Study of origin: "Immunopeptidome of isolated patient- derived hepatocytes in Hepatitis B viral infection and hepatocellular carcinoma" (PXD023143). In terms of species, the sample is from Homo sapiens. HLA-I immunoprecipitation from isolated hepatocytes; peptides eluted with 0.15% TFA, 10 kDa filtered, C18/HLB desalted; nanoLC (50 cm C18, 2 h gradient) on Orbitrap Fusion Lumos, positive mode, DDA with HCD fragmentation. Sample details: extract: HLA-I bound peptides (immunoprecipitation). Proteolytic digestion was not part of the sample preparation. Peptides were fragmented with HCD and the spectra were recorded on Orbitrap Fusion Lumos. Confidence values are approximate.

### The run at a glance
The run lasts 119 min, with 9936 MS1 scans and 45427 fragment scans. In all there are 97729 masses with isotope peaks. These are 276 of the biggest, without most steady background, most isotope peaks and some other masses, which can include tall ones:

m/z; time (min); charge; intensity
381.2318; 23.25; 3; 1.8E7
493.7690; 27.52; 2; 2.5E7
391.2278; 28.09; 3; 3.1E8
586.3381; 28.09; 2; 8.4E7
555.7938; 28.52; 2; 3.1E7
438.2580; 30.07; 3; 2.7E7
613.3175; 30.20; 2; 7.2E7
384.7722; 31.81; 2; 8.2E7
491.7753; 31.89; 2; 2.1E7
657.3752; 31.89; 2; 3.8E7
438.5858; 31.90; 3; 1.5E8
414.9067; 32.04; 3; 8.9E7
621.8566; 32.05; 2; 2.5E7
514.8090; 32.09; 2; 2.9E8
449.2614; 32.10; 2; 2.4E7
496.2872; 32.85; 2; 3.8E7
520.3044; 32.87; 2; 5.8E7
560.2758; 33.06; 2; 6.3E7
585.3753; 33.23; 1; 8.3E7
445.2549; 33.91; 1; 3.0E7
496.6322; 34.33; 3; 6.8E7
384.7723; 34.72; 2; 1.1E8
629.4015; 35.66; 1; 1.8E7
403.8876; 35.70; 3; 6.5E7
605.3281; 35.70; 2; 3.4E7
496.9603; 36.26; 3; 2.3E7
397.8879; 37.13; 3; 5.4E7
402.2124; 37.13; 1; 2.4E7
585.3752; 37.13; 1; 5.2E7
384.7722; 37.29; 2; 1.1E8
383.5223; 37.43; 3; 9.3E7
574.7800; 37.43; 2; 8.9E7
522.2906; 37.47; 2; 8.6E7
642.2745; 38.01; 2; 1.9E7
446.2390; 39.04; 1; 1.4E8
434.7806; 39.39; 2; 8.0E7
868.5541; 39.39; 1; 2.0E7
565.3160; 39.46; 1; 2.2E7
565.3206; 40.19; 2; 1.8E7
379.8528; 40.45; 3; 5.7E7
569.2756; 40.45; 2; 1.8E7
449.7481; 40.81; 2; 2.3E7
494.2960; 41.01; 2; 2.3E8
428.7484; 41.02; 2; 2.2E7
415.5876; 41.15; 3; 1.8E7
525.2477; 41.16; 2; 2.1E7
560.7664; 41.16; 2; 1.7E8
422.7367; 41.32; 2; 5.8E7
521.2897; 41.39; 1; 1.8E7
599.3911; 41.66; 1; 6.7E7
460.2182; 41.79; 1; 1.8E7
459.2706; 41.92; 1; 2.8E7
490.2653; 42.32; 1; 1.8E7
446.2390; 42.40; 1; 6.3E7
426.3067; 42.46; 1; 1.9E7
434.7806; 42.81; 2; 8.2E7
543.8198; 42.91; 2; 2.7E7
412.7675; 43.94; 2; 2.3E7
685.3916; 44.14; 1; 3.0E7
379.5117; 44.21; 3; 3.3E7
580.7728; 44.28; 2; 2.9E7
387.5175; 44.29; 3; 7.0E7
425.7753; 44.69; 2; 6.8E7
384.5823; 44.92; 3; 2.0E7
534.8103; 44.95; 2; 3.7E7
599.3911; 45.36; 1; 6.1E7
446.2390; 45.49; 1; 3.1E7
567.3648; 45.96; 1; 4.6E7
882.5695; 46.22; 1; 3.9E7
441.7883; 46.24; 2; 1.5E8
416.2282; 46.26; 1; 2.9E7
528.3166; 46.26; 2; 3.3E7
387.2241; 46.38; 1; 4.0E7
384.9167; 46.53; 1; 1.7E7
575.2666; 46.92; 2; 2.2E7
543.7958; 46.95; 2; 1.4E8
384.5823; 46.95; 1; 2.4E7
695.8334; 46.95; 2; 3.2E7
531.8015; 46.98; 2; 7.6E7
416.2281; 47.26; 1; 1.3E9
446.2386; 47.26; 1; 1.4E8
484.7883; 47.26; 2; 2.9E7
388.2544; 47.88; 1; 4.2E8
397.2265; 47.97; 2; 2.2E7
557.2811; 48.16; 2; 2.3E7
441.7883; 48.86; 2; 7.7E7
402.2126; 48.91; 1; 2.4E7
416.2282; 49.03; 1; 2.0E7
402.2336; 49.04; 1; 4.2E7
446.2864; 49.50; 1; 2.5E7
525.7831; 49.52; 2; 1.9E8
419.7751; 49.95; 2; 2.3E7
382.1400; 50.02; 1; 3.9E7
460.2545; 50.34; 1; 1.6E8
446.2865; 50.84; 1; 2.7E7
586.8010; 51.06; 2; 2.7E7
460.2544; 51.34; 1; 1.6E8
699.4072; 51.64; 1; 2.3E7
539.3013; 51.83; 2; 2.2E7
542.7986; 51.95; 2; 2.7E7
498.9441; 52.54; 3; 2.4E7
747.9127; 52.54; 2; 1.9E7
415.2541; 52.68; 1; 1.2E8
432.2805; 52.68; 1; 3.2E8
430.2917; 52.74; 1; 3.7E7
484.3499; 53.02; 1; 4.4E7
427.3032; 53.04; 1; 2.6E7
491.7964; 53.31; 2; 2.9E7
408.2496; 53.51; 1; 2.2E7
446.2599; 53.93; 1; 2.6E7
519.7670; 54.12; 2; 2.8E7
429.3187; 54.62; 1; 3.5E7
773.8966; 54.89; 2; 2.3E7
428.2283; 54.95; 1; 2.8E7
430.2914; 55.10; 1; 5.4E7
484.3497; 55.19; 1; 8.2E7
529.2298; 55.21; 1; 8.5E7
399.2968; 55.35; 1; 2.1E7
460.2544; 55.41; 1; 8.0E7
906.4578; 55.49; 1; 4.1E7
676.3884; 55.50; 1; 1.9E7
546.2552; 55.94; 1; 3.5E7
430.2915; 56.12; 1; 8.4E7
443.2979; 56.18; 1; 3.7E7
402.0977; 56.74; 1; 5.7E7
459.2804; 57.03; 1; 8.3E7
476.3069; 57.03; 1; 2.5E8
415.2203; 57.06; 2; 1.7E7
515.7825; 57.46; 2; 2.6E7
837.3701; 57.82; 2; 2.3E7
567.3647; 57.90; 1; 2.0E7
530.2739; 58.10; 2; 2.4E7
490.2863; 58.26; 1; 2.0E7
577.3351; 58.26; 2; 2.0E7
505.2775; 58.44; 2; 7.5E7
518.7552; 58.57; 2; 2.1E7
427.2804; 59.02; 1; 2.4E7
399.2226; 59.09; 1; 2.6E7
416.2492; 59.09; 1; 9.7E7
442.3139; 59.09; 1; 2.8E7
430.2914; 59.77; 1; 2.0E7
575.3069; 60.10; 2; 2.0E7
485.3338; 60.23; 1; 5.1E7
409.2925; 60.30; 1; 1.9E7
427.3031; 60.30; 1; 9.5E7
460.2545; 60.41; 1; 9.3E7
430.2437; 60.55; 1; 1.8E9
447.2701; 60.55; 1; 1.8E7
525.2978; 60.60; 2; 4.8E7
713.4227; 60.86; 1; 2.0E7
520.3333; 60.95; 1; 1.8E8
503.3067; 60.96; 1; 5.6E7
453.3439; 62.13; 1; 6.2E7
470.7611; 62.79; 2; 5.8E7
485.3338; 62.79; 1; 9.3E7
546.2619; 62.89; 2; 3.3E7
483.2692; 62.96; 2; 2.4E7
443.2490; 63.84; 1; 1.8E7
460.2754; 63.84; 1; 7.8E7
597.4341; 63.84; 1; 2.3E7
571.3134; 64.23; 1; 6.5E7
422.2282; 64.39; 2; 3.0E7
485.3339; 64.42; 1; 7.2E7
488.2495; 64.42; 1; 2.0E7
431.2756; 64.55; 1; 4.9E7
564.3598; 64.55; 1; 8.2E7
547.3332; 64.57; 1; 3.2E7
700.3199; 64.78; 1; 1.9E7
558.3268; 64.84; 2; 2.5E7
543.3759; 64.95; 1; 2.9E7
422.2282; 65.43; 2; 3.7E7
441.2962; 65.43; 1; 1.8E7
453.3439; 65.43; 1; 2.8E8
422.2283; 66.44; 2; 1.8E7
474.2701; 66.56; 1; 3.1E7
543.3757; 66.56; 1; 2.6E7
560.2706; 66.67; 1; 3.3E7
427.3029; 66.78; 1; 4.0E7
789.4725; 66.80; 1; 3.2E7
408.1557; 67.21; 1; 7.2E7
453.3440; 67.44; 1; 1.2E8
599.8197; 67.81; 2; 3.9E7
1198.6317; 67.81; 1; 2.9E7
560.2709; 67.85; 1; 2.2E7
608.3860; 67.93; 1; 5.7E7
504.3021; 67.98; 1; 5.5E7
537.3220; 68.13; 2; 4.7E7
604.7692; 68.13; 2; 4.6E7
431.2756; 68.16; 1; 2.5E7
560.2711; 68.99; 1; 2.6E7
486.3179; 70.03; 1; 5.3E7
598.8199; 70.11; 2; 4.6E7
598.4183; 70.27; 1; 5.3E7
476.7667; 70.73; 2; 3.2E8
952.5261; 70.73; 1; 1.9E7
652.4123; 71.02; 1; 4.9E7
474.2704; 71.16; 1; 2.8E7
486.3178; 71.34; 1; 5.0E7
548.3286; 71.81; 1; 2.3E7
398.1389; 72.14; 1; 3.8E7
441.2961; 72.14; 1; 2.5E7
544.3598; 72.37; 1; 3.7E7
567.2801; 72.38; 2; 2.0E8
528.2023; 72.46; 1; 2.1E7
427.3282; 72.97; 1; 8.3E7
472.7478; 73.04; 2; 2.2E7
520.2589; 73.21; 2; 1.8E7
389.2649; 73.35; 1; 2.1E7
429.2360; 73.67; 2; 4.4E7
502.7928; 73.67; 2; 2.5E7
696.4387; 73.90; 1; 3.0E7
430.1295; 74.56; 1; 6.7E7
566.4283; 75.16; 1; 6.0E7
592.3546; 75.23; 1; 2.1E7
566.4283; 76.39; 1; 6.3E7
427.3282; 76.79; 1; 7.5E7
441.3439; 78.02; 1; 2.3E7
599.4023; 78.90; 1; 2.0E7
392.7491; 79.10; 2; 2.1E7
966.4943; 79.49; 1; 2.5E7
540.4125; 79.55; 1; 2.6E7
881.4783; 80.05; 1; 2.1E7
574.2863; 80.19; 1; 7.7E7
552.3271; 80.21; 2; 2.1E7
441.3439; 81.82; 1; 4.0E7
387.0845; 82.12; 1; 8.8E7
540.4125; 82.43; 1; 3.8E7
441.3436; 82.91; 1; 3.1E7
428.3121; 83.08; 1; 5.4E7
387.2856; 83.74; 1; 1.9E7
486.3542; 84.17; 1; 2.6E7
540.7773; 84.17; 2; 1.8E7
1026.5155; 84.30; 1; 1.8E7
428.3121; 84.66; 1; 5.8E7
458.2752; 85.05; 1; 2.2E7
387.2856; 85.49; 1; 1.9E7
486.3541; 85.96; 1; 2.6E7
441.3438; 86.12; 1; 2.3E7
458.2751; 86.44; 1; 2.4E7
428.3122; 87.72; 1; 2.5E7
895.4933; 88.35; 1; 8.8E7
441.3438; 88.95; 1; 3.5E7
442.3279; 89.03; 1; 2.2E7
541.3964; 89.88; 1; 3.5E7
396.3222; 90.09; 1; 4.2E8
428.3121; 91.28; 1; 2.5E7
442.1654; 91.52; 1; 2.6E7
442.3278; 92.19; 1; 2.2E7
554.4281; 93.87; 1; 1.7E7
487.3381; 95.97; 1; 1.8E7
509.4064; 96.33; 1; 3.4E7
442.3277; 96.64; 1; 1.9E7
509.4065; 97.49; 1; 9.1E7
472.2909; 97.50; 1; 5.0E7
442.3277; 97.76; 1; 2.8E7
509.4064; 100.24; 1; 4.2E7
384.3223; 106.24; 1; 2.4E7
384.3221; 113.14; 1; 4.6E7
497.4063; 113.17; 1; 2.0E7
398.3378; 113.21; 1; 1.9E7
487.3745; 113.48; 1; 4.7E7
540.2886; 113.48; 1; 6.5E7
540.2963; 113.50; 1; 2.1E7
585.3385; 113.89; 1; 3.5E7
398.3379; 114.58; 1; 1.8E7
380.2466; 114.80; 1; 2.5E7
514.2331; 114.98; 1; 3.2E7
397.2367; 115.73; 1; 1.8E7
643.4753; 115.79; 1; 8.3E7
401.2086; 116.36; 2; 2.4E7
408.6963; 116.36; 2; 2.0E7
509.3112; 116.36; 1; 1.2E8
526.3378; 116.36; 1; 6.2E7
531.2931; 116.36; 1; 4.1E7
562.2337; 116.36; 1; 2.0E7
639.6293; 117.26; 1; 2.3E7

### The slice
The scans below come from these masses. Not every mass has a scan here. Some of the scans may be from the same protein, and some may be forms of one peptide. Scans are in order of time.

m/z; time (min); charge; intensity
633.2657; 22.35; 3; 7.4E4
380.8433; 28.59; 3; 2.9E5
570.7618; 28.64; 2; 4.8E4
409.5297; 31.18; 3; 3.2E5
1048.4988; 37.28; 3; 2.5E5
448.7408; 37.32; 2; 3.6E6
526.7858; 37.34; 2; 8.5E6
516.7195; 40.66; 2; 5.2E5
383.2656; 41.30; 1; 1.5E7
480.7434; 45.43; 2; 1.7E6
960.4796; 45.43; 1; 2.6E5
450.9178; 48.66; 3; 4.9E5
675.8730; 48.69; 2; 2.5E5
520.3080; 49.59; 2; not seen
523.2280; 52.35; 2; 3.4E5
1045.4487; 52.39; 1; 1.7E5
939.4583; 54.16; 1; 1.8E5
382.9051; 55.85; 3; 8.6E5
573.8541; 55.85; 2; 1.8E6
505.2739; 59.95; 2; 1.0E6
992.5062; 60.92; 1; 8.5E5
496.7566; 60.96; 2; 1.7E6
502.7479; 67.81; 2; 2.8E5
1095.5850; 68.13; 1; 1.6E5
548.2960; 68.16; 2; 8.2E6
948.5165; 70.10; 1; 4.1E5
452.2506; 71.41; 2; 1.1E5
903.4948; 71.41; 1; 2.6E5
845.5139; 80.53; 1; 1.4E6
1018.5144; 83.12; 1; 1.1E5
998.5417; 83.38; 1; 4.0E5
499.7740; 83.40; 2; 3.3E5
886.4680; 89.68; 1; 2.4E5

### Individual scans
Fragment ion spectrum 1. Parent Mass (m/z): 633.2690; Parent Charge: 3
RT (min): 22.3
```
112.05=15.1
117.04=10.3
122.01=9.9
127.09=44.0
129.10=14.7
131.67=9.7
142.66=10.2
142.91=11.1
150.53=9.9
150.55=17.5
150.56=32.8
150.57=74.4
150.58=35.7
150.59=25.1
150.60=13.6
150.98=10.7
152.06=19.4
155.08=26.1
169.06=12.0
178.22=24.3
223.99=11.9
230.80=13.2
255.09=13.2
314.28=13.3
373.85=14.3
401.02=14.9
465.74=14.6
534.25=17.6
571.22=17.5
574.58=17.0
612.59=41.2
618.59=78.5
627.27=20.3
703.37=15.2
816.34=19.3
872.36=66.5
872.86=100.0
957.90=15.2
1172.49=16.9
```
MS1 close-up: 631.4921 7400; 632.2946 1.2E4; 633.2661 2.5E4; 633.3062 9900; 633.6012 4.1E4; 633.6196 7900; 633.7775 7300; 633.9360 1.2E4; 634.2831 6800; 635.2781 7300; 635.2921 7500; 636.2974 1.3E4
Peak labels: no ion series assigned
Candidate sequences: no peptide assigned

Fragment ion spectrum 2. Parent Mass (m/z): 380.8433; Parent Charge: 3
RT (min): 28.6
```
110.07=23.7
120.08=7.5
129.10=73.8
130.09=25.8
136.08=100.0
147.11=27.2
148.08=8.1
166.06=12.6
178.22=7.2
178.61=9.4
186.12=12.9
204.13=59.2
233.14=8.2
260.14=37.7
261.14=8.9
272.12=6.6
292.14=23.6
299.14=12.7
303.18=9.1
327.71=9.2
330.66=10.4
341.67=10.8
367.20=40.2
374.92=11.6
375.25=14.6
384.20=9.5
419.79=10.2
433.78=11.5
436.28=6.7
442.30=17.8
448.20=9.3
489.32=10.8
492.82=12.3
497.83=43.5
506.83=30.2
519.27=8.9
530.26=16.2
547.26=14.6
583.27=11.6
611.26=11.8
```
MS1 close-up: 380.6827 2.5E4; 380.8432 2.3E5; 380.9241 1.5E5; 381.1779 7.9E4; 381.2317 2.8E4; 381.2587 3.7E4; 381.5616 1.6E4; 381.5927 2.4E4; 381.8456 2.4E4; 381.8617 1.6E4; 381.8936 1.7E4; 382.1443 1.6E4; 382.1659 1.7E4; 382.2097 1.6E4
Peak labels: {"y1-H2O": 129.10, "y1-NH3": 130.09, "immonium Y": 136.08, "y1": 147.11, "y2-H2O": 186.12, "y2": 204.13, "y3": 367.20, "b4-CH4SO": 384.20, "b4": 448.20, "y4": 530.26, "b5-CH4SO": 547.26, "a5": 583.27, "b5": 611.26}
Candidate sequences: {"GM[Oxidation]RSYYYGK": "99%"}

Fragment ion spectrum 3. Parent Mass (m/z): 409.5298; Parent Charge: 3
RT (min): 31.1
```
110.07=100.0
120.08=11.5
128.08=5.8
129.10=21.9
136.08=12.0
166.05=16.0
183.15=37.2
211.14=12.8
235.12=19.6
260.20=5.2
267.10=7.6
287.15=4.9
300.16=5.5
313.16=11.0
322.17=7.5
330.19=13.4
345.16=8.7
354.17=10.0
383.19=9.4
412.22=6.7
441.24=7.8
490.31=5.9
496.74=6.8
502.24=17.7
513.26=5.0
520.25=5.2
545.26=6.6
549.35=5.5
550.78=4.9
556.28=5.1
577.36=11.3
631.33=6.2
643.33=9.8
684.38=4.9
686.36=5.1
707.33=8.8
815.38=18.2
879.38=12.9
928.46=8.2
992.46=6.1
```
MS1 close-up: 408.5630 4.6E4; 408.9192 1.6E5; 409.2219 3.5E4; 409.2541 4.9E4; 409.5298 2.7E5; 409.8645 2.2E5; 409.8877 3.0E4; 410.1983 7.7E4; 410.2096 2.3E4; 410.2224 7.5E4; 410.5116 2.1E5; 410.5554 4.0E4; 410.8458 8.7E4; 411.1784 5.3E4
Peak labels: {"immonium H": 110.07, "immonium F": 120.08, "y1": 166.05, "int(PL-CO)": 183.15, "int(PL)": 211.14, "b2": 235.12, "y2": 267.10, "y5-CH4SO^2+": 322.17, "b3-H2O": 330.19, "y5-H2O^2+": 345.16, "y5^2+": 354.17, "int(PLGD)": 383.19, "b7^2+": 412.22, "int(FRH)": 441.24, "y8^2+": 496.74, "b5-H2O": 502.24, "y9-CH4SO^2+": 513.26, "b5": 520.25, "y9^2+": 545.26, "y5-CH4SO": 643.33, "int(PLGDFR)": 686.36, "y5": 707.33, "y7-CH4SO": 815.38, "y7": 879.38, "y8-CH4SO": 928.46, "y8": 992.46}
Candidate sequences: {"HPLGDFRHTM[Oxidation]": "99%"}

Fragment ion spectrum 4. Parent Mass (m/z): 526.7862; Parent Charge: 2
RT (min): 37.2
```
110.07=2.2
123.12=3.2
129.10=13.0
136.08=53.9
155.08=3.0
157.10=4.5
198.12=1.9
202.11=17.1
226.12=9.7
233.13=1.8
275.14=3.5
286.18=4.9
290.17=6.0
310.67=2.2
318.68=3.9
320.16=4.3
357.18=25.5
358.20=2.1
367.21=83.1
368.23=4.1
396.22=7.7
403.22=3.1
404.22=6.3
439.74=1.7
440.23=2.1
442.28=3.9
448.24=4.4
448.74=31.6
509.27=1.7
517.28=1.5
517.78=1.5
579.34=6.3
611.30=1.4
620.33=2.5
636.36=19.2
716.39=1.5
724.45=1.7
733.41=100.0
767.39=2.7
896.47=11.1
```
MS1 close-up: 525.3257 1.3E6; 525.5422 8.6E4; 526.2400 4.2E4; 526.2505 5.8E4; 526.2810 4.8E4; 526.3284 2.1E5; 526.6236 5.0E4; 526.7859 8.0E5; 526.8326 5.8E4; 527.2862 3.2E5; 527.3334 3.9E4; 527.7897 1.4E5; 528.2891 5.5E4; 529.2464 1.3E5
Peak labels: {"immonium H": 110.07, "a2": 129.10, "immonium Y": 136.08, "int(PG)": 155.08, "b2": 157.10, "y3": 286.18, "y5^2+": 290.17, "y6^2+": 318.68, "b3": 320.16, "y7^2+": 367.21, "y8-NH3^2+": 440.23, "y4": 442.28, "int(PGHR)": 448.24, "y8^2+": 448.74, "p-H2O^2+": 517.78, "y5": 579.34, "y6": 636.36, "y7-NH3": 716.39, "y7": 733.41, "b7": 767.39, "y8": 896.47}
Candidate sequences: {"GVYPGHRPGL": "99%"}

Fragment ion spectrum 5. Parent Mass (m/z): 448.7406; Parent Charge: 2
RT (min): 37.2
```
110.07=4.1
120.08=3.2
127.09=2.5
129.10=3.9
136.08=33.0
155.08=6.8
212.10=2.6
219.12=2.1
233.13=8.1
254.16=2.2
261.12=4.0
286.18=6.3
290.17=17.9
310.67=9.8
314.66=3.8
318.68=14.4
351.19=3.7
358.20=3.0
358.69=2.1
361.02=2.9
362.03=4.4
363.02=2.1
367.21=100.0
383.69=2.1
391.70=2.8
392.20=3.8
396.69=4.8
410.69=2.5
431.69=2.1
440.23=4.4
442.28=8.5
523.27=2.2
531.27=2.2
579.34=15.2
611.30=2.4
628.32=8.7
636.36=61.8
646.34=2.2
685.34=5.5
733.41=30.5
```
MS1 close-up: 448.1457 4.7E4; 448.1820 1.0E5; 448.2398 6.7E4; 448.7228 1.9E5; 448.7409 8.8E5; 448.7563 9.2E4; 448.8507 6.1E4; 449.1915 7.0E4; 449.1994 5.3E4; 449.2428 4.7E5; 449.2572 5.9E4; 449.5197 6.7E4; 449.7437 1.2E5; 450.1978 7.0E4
Relative to scan 4, this peptide measures about 156.09 Da lighter. Shared peaks include that scan's y3, y4, y5, y5^2+, y6, y6^2+, y7 and y7^2+. Shifted by that mass: that scan's b7 to 611.30 (b5 here).
Peak labels: {"immonium H": 110.07, "int(PG-CO)": 127.09, "immonium Y": 136.08, "int(PG)": 155.08, "a2": 233.13, "int(RP)": 254.16, "b2": 261.12, "y3": 286.18, "y5^2+": 290.17, "y6^2+": 318.68, "int(GHR)": 351.19, "y7-NH3^2+": 358.69, "y7^2+": 367.21, "p-NH3^2+": 440.23, "y4": 442.28, "y5": 579.34, "b5": 611.30, "y6": 636.36, "y7": 733.41}
Candidate sequences: {"YPGHRPGL": "99%"}

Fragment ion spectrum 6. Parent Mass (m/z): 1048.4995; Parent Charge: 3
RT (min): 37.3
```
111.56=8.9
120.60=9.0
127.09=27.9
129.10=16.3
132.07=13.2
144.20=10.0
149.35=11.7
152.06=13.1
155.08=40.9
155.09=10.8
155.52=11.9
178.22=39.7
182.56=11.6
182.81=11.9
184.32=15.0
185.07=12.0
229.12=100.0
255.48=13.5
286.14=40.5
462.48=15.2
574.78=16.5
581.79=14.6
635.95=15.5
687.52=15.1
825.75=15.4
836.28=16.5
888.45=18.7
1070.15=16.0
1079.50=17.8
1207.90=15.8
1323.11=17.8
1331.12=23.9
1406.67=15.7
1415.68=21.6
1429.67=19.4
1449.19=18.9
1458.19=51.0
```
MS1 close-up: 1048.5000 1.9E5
Peak labels: no ion series assigned
Candidate sequences: none found

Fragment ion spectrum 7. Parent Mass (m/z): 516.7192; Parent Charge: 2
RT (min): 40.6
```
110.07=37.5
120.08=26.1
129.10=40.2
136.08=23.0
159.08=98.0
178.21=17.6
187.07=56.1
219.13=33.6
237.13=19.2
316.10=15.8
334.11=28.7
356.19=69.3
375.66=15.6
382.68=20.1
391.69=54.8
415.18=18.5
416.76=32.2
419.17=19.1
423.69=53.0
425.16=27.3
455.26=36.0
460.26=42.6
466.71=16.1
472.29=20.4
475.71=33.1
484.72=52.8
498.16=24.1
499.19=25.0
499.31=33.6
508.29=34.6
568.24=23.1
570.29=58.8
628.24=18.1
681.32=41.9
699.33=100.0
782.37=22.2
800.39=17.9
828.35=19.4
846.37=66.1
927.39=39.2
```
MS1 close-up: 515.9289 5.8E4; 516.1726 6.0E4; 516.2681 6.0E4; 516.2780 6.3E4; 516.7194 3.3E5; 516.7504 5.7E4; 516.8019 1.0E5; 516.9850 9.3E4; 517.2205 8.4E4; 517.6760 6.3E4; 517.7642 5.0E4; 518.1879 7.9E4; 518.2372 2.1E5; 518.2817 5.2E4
Peak labels: {"immonium H": 110.07, "a2": 159.08, "b2": 187.07, "y2": 219.13, "int(VH)": 237.13, "b3-H2O": 316.10, "b3": 334.11, "y3": 356.19, "y7-CH4SO^2+": 391.69, "y7^2+": 423.69, "y4": 455.26, "p-CH4SO^2+": 484.72, "y5": 570.29, "y6-H2O": 681.32, "y6": 699.33, "y7-CH4SO": 782.37, "y7-H2O": 828.35, "y7": 846.37}
Candidate sequences: {"DAM[Oxidation]EDVHSL": "99%"}

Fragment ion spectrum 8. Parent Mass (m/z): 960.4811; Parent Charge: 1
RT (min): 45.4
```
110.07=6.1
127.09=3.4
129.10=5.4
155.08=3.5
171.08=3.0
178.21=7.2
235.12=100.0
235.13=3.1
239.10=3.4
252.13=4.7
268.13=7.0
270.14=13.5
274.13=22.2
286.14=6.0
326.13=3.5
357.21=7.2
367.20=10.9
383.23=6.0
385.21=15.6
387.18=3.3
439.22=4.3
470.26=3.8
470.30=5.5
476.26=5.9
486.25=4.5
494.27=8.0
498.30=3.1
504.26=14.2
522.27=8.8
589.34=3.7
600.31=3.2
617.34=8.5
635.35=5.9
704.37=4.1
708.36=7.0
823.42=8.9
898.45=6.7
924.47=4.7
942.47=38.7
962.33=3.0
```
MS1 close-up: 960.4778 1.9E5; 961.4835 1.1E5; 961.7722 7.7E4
Peak labels: {"immonium H": 110.07, "b2": 235.12, "y2": 239.10, "int(PTS-H2O)": 268.13, "int(PTS)": 286.14, "y3": 326.13, "int(VISG)": 357.21, "int(PTSV)": 385.21, "y4": 439.22, "a5": 494.27, "int(PTSVI)": 498.30, "b5-H2O": 504.26, "b5": 522.27, "b6-H2O": 617.34, "b6": 635.35, "b7-H2O": 704.37, "y7-H2O": 708.36, "y8": 823.42, "p-H2O": 942.47}
Candidate sequences: {"HPTSVISGY": "99%"}

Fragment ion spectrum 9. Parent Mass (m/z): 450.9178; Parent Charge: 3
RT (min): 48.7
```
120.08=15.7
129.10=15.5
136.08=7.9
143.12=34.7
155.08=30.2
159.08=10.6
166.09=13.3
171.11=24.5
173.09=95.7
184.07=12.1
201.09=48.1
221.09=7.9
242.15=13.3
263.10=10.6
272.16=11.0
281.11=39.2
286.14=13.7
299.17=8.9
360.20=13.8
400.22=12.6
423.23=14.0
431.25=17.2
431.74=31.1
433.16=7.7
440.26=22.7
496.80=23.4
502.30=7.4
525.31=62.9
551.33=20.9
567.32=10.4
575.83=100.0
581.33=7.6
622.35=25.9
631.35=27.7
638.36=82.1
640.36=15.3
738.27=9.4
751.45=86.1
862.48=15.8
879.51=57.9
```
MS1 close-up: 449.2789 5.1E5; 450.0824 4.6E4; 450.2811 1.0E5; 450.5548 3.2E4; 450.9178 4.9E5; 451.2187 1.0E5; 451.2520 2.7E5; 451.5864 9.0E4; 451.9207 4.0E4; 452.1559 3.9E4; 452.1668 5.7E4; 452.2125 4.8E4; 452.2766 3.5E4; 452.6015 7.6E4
Peak labels: {"immonium F": 120.08, "int(GL-CO)": 143.12, "int(TG)": 159.08, "y1": 166.09, "int(GL)": 171.11, "a2": 173.09, "b2": 201.09, "int(LQ)": 242.15, "int(TGL)": 272.16, "int(GLQ)": 299.17, "int(TGLQ)": 400.22, "y3": 423.23, "y7-H2O^2+": 431.25, "y7-NH3^2+": 431.74, "y7^2+": 440.26, "y8^2+": 496.80, "y9^2+": 525.31, "y4": 551.33, "y10-NH3^2+": 567.32, "y10^2+": 575.83, "y11-H2O^2+": 631.35, "y5": 638.36, "y11^2+": 640.36, "y6": 751.45, "y7-NH3": 862.48, "y7": 879.51}
Candidate sequences: {"AETGLQLSKRTF": "99%"}

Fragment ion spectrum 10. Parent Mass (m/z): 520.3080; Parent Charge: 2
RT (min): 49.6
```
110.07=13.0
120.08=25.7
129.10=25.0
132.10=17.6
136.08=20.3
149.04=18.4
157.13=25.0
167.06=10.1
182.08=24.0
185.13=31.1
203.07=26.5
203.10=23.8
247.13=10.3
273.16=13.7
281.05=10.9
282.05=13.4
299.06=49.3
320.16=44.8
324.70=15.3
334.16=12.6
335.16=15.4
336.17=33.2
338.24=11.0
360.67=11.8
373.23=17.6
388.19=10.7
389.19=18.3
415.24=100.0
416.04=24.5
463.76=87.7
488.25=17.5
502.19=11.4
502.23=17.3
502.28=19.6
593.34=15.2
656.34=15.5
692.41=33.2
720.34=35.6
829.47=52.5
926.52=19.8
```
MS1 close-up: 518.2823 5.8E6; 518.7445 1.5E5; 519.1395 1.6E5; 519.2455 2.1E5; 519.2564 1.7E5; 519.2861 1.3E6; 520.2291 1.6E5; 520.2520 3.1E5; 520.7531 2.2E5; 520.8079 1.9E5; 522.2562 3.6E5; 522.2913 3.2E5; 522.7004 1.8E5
Peak labels: {"immonium H": 110.07, "immonium Y": 136.08, "y1": 182.08, "y7^2+": 415.24, "y8^2+": 463.76, "y5": 593.34, "y6": 692.41, "y7": 829.47, "y8": 926.52}
Candidate sequences: {"LPHVRAIAY": "98%"}

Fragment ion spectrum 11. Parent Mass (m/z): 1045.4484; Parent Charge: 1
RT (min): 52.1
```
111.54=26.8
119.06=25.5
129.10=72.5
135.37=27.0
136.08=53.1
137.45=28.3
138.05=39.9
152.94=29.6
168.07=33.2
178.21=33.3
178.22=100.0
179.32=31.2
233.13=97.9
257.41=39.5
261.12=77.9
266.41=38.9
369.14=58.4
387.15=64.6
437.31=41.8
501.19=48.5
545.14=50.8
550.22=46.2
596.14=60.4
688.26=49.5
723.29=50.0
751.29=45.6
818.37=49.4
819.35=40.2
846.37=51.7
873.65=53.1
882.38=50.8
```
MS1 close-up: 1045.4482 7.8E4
Peak labels: {"immonium Y": 136.08, "a2": 233.13, "b2": 261.12, "int(PSSD)": 387.15, "int(PSSDN)": 501.19, "b5": 550.22, "a7": 723.29, "b7": 751.29, "b8-H2O": 846.37, "y8": 882.38}
Candidate sequences: {"YPSSDNSLY": "99%"}

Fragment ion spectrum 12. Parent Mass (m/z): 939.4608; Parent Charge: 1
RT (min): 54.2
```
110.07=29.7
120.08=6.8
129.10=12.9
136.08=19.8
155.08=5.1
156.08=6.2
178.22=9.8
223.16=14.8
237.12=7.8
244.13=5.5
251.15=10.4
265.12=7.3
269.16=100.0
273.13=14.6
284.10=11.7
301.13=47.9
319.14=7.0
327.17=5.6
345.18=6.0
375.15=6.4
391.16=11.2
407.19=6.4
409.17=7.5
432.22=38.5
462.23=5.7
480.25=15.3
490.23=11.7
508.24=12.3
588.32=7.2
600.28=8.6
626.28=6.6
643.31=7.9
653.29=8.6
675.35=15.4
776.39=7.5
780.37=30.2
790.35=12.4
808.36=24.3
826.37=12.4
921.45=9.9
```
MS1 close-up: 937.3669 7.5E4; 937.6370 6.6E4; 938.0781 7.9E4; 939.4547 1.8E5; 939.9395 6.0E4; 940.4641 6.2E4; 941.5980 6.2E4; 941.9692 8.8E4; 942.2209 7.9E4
Peak labels: {"immonium H": 110.07, "immonium Y": 136.08, "a2": 237.12, "int(SGV)": 244.13, "y2-H2O": 251.15, "b2": 265.12, "y2": 269.16, "int(YH-CO)": 273.13, "int(YH)": 301.13, "int(TSGV)": 345.18, "b4-H2O": 391.16, "int(SGVY)": 407.19, "b4": 409.17, "y3": 432.22, "a5": 480.25, "b5-H2O": 490.23, "b5": 508.24, "y5": 588.32, "b6-H2O": 653.29, "y6": 675.35, "y7": 776.39, "a7": 780.37, "b7-H2O": 790.35, "b7": 808.36, "p-H2O": 921.45}
Candidate sequences: {"YTSGVYHI": "99%"}

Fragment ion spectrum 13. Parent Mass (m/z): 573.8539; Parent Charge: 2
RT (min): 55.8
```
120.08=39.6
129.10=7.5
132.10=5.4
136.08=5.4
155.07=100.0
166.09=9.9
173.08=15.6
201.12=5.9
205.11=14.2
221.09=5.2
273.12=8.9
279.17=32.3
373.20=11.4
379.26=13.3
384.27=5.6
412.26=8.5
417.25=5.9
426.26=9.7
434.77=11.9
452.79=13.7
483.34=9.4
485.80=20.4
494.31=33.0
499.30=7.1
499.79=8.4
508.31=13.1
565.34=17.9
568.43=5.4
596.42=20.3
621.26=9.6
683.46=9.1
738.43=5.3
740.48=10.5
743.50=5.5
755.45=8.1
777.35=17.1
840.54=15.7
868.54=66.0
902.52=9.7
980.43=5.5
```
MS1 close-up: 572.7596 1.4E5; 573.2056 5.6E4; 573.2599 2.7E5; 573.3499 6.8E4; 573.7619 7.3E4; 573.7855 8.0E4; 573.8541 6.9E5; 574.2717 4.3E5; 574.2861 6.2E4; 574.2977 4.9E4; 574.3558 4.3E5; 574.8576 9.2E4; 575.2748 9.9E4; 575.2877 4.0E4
Peak labels: {"immonium F": 120.08, "y1": 132.10, "int(IS)": 201.12, "int(SGQ)": 273.12, "y2": 279.17, "b3": 384.27, "b8-NH3^2+": 426.26, "b8^2+": 434.77, "b4": 483.34, "b9-H2O^2+": 499.30, "b9-NH3^2+": 499.79, "b9^2+": 508.31, "p-NH3^2+": 565.34, "a5": 568.43, "b5": 596.42, "b6": 683.46, "b7": 740.48, "a8": 840.54, "b8": 868.54}
Candidate sequences: {"RVKVISGQFL": "99%"}

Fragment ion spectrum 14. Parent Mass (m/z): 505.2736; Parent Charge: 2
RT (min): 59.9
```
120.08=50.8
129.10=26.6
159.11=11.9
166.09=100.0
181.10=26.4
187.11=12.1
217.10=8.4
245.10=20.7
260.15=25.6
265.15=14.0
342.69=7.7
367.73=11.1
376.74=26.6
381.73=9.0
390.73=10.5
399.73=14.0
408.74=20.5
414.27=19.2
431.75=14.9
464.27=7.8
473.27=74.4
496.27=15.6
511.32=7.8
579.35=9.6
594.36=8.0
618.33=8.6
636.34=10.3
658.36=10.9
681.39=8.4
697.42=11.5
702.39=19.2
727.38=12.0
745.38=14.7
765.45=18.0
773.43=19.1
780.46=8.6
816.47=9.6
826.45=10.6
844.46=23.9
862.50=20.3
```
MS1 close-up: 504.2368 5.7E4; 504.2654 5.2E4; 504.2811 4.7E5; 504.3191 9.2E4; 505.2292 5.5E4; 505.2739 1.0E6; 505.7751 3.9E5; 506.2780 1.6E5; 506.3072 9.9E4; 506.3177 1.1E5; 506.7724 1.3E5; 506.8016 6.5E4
Peak labels: {"immonium F": 120.08, "int(SV-CO)": 159.11, "y1": 166.09, "b2-CH4SO": 181.10, "int(SV)": 187.11, "a2": 217.10, "b2": 245.10, "y2": 265.15, "int(SVKV)": 414.27, "y8^2+": 431.75, "p-CH4SO^2+": 473.27, "p-H2O^2+": 496.27, "int(PSVKV)": 511.32, "y5": 579.35, "b6-CH4SO": 594.36, "b6": 658.36, "b7-CH4SO": 681.39, "b7-H2O": 727.38, "y7": 765.45, "b8-CH4SO": 780.46, "b8-H2O": 826.45, "b8": 844.46, "y8": 862.50}
Candidate sequences: {"M[Oxidation]PSVKVSVF": "99%"}

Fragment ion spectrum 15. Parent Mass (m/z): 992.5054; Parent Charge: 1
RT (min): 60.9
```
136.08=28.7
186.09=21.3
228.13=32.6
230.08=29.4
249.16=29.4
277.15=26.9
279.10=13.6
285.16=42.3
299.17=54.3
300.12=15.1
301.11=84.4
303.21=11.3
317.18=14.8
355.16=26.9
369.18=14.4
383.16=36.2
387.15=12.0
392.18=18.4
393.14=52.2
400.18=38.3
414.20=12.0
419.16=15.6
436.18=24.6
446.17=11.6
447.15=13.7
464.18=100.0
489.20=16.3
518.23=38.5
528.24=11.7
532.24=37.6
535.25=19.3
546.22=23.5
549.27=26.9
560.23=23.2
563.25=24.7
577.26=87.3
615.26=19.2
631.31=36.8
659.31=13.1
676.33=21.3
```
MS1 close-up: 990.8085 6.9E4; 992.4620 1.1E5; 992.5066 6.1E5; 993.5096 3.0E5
Peak labels: {"immonium Y": 136.08, "a2": 249.16, "b2": 277.15, "int(NAV)": 285.16, "y3-H2O": 299.17, "int(DNA)": 301.11, "y3": 317.18, "b3": 392.18, "int(YDN)": 393.14, "int(DNAV)": 400.18, "int(YDNA)": 464.18, "b4-NH3": 489.20, "a5": 549.27, "b5-NH3": 560.23, "b5": 577.26, "b6-NH3": 659.31, "b6": 676.33}
Candidate sequences: {"IYDNAVQGL": "98%"}

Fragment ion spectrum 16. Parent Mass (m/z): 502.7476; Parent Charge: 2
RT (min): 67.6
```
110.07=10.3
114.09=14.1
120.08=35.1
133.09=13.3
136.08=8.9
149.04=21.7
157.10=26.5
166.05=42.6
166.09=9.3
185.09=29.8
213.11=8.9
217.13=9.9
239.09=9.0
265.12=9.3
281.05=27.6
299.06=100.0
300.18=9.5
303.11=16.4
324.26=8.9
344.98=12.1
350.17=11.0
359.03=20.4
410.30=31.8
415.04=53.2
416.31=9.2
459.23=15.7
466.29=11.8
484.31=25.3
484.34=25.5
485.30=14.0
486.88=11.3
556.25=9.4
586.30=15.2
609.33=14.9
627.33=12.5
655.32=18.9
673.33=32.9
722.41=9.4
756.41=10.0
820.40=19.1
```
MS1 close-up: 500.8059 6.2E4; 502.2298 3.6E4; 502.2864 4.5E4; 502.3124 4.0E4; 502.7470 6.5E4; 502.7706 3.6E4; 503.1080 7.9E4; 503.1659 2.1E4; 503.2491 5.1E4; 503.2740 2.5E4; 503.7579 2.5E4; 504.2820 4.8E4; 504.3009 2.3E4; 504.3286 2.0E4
Peak labels: {"immonium H": 110.07, "immonium F": 120.08, "a2": 157.10, "y1": 166.05, "b2": 185.09, "y2": 303.11, "y8^2+": 459.23, "y5": 586.30, "y6-H2O": 655.32, "y6": 673.33, "y7-CH4SO": 756.41, "y7": 820.40}
Candidate sequences: {"SPFSGLLHM[Oxidation]": "99%"}

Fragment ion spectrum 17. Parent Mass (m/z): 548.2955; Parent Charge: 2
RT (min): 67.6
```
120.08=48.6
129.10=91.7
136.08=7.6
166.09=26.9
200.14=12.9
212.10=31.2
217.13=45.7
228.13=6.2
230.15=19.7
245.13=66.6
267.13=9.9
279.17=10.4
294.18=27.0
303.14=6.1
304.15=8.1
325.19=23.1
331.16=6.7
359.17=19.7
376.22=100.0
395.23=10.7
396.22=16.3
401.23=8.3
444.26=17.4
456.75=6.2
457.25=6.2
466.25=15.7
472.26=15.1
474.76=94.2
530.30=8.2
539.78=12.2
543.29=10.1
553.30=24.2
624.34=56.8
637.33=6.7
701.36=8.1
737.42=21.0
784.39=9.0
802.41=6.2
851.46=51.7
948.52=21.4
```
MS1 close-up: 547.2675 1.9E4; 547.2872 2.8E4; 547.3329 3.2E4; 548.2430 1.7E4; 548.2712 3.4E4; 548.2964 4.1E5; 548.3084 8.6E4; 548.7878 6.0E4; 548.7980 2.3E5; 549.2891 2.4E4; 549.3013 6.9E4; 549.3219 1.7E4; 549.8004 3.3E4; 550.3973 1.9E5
Peak labels: {"immonium F": 120.08, "y1": 166.09, "int(NI-CO)": 200.14, "int(PN)": 212.10, "a2": 217.13, "int(NI)": 228.13, "int(TK)": 230.15, "b2": 245.13, "y2": 294.18, "int(PNI)": 325.19, "int(ASAT)": 331.16, "b3": 359.17, "y3": 395.23, "int(PNIA)": 396.22, "a4": 444.26, "b9-H2O^2+": 456.75, "b9-NH3^2+": 457.25, "b4": 472.26, "y9^2+": 474.76, "p-NH3^2+": 539.78, "b5": 543.29, "y5": 553.30, "y6": 624.34, "b7": 701.36, "y7": 737.42, "b8": 802.41, "y8": 851.46, "y9": 948.52}
Candidate sequences: {"FPNIASATKF": "99%"}

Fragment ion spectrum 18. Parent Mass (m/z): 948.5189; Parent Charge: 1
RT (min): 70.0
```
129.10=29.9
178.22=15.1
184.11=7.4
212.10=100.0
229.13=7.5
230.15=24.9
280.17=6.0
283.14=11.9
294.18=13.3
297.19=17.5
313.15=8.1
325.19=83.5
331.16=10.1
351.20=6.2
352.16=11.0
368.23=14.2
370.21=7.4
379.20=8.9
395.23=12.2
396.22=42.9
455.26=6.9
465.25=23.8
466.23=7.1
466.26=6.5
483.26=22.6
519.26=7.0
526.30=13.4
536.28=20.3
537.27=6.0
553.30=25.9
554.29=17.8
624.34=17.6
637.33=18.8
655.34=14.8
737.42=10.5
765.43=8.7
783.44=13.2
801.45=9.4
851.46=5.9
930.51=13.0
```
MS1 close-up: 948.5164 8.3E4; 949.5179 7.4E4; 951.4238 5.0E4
Compared with scan 17, the neutral mass is about 147.06 Da lighter. Shared peaks include scan 17's y2, y3, y5, y6, y7 and y8. Moved by the same mass: scan 17's b3 to 212.10 (b2 here), b4 to 325.19 (b3 here), b5 to 396.22 (b4 here), b7 to 554.29 (b6 here), b8 to 655.34 (b7 here).
Peak labels: {"a2": 184.11, "b2": 212.10, "int(TK)": 230.15, "y2": 294.18, "a3": 297.19, "b3": 325.19, "int(ASAT)": 331.16, "a4": 368.23, "b4-NH3": 379.20, "y3": 395.23, "b4": 396.22, "a5": 455.26, "b5-H2O": 465.25, "b5-NH3": 466.23, "y4": 466.26, "b5": 483.26, "a6": 526.30, "b6-H2O": 536.28, "b6-NH3": 537.27, "y5": 553.30, "b6": 554.29, "y6": 624.34, "b7-H2O": 637.33, "b7": 655.34, "y7": 737.42, "b8-H2O": 765.43, "b8": 783.44, "y8": 851.46, "p-H2O": 930.51}
Candidate sequences: {"PNIASATKF": "99%"}

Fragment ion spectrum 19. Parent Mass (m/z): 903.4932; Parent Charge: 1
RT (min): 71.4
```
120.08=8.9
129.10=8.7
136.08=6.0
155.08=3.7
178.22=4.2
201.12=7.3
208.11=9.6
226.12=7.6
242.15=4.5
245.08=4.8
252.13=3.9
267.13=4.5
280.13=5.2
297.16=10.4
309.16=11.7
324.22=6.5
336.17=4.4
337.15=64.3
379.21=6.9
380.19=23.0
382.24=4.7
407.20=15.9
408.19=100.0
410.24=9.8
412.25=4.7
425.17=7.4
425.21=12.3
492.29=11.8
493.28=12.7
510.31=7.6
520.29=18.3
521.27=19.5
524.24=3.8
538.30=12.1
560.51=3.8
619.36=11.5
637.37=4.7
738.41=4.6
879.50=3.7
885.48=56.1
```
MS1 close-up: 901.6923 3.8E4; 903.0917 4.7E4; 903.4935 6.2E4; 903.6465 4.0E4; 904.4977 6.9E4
Peak labels: {"immonium F": 120.08, "int(VT)": 201.12, "b2": 226.12, "int(GAI)": 242.15, "y2": 267.13, "b3": 297.16, "b4-H2O": 336.17, "b4-NH3": 337.15, "b5-H2O": 407.20, "b5-NH3": 408.19, "int(PAGAI)": 410.24, "b5": 425.21, "a6": 510.31, "b6-H2O": 520.29, "b6-NH3": 521.27, "b6": 538.30, "b7-H2O": 619.36, "b7": 637.37, "b8": 738.41, "p-H2O": 885.48}
Candidate sequences: {"QPAGAIVTF": "99%"}

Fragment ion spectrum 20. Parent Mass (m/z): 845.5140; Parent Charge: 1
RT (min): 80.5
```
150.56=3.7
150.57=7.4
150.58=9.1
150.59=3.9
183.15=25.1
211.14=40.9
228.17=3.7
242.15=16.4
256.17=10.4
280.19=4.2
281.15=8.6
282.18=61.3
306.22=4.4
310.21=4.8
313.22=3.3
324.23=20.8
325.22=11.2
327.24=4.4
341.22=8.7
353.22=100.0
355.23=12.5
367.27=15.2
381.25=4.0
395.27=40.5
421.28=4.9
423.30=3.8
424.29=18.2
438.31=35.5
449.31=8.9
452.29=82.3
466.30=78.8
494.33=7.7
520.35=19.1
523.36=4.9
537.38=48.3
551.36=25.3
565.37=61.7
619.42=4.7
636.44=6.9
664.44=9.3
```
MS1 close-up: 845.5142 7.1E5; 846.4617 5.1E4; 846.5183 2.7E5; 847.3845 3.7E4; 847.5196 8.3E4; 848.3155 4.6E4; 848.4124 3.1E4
Peak labels: {"a2": 183.15, "b2": 211.14, "int(AAV)": 242.15, "int(LAA)": 256.17, "y2": 281.15, "int(PLA)": 282.18, "b3": 324.23, "int(AAVV)": 341.22, "int(PLAA)": 353.22, "int(LAAV)": 355.23, "a4": 367.27, "b4": 395.27, "a5": 438.31, "int(PLAAV)": 452.29, "b5": 466.30, "a6": 537.38, "int(PLAAVV)": 551.36, "b6": 565.37, "a7": 636.44, "b7": 664.44}
Candidate sequences: {"LPLAAVVY": "99%"}

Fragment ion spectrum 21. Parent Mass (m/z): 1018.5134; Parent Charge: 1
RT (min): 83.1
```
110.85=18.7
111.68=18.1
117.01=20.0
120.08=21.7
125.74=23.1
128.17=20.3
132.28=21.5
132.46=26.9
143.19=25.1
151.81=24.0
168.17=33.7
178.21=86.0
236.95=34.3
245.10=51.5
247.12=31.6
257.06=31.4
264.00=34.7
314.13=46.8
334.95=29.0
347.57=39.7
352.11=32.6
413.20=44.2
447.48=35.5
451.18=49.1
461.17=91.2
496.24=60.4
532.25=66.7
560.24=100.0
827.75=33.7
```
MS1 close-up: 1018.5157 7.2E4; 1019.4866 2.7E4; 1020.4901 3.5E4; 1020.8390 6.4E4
Peak labels: {"b2": 245.10, "int(PTD)": 314.13, "int(PTDV)": 413.20, "b4": 461.17, "b5-CH4SO": 496.24, "a5": 532.25, "b5": 560.24}
Candidate sequences: {"M[Oxidation]PTDVVDLL": "90%"}

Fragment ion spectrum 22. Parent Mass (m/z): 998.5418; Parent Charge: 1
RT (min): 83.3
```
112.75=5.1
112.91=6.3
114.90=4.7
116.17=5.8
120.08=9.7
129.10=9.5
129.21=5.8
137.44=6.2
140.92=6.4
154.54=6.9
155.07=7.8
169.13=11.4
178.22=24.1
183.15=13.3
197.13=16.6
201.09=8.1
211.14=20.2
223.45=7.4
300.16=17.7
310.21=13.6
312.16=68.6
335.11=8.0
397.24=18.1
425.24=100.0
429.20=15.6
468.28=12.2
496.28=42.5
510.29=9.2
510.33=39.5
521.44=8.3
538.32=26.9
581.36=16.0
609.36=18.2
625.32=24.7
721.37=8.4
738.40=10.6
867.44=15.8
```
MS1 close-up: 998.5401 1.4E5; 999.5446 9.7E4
Peak labels: {"a2": 183.15, "b2": 211.14, "int(DLA)": 300.16, "b3": 310.21, "int(PVD)": 312.16, "a4": 397.24, "b4": 425.24, "int(DLAE)": 429.20, "int(PVDLA)": 496.28, "a5": 510.33, "b5": 538.32, "a6": 581.36, "b6": 609.36, "int(PVDLAE)": 625.32, "b7": 738.40, "b8": 867.44}
Candidate sequences: {"LPVDLAEEL": "99%"}

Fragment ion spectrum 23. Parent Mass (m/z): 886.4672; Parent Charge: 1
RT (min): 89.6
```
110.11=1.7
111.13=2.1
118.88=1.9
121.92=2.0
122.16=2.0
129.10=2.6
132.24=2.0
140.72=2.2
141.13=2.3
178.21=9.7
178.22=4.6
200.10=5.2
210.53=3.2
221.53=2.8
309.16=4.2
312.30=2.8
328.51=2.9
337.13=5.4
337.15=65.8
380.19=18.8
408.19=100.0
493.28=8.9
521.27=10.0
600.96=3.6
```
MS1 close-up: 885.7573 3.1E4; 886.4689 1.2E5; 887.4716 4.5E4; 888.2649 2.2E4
Peak labels: {"int(AGA)": 200.10, "a4": 309.16, "b4": 337.15, "a5": 380.19, "b5": 408.19, "a6": 493.28, "b6": 521.27}
Candidate sequences: {"[Gln->pyro-Glu]-QPAGAIVTF": "90%"}

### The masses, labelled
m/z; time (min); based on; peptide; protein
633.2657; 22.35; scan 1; unknown; -
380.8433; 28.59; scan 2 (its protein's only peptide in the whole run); GM[Oxidation]RSYYYGK; TMEM14B (or a close relative) (rests on one peptide)
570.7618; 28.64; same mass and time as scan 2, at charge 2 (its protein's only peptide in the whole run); GM[Oxidation]RSYYYGK; TMEM14B (or a close relative) (rests on one peptide)
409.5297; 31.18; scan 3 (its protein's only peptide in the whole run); HPLGDFRHTM[Oxidation]; CDC42EP1 (rests on one peptide)
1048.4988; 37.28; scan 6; unknown; -
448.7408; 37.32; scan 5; YPGHRPGL; TNS2
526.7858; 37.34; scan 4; GVYPGHRPGL; TNS2
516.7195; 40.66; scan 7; DAM[Oxidation]EDVHSL; C2CD5
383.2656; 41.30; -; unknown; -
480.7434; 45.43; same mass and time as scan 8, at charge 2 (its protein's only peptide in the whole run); HPTSVISGY; TCP1 (rests on one peptide)
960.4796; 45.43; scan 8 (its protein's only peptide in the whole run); HPTSVISGY; TCP1 (rests on one peptide)
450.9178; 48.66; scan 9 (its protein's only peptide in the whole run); AETGLQLSKRTF; ACAD11 (rests on one peptide)
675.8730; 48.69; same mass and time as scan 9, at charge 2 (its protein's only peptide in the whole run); AETGLQLSKRTF; ACAD11 (rests on one peptide)
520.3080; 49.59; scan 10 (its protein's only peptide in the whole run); LPHVRAIAY; NFIB (rests on one peptide)
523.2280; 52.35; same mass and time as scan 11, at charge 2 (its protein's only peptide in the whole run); YPSSDNSLY; MAX (rests on one peptide)
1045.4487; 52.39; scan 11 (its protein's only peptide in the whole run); YPSSDNSLY; MAX (rests on one peptide)
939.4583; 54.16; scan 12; YTSGVYHI; TNS2
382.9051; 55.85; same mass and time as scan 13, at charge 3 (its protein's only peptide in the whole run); RVKVISGQFL; PLCB3 (rests on one peptide)
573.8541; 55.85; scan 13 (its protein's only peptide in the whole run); RVKVISGQFL; PLCB3 (rests on one peptide)
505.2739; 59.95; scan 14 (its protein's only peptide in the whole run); M[Oxidation]PSVKVSVF; DDX39A (rests on one peptide)
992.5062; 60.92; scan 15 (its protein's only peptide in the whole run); IYDNAVQGL; LRRC59 (rests on one peptide)
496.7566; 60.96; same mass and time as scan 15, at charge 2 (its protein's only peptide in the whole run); IYDNAVQGL; LRRC59 (rests on one peptide)
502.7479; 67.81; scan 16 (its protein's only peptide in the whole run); SPFSGLLHM[Oxidation]; PLBD2 (rests on one peptide)
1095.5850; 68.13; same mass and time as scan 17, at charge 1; FPNIASATKF; HMOX1
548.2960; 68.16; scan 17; FPNIASATKF; HMOX1
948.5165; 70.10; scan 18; PNIASATKF; HMOX1
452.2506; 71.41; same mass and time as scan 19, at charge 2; QPAGAIVTF; TNS2
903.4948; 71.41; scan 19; QPAGAIVTF; TNS2
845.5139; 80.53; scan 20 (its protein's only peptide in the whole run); LPLAAVVY; LPAR5 (rests on one peptide)
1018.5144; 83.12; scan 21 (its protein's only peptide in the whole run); M[Oxidation]PTDVVDLL; WDR7 (rests on one peptide)
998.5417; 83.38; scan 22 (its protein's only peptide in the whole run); LPVDLAEEL; CDKN2A (rests on one peptide)
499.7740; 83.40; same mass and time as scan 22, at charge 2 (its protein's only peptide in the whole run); LPVDLAEEL; CDKN2A (rests on one peptide)
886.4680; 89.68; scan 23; [Gln->pyro-Glu]-QPAGAIVTF; TNS2

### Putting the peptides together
- Scans 4, 5, 12, 19 and 23: 4 peptides of Tensin-2 (TNS2, Q63HR2). These scans cover residues 335-342, 579-588 and 1391-1399 of its 1409 residues.
- Scans 17 and 18: 2 peptides of Heme oxygenase 1 (HMOX1, P09601). These scans cover residues 169-178 of its 288 residues.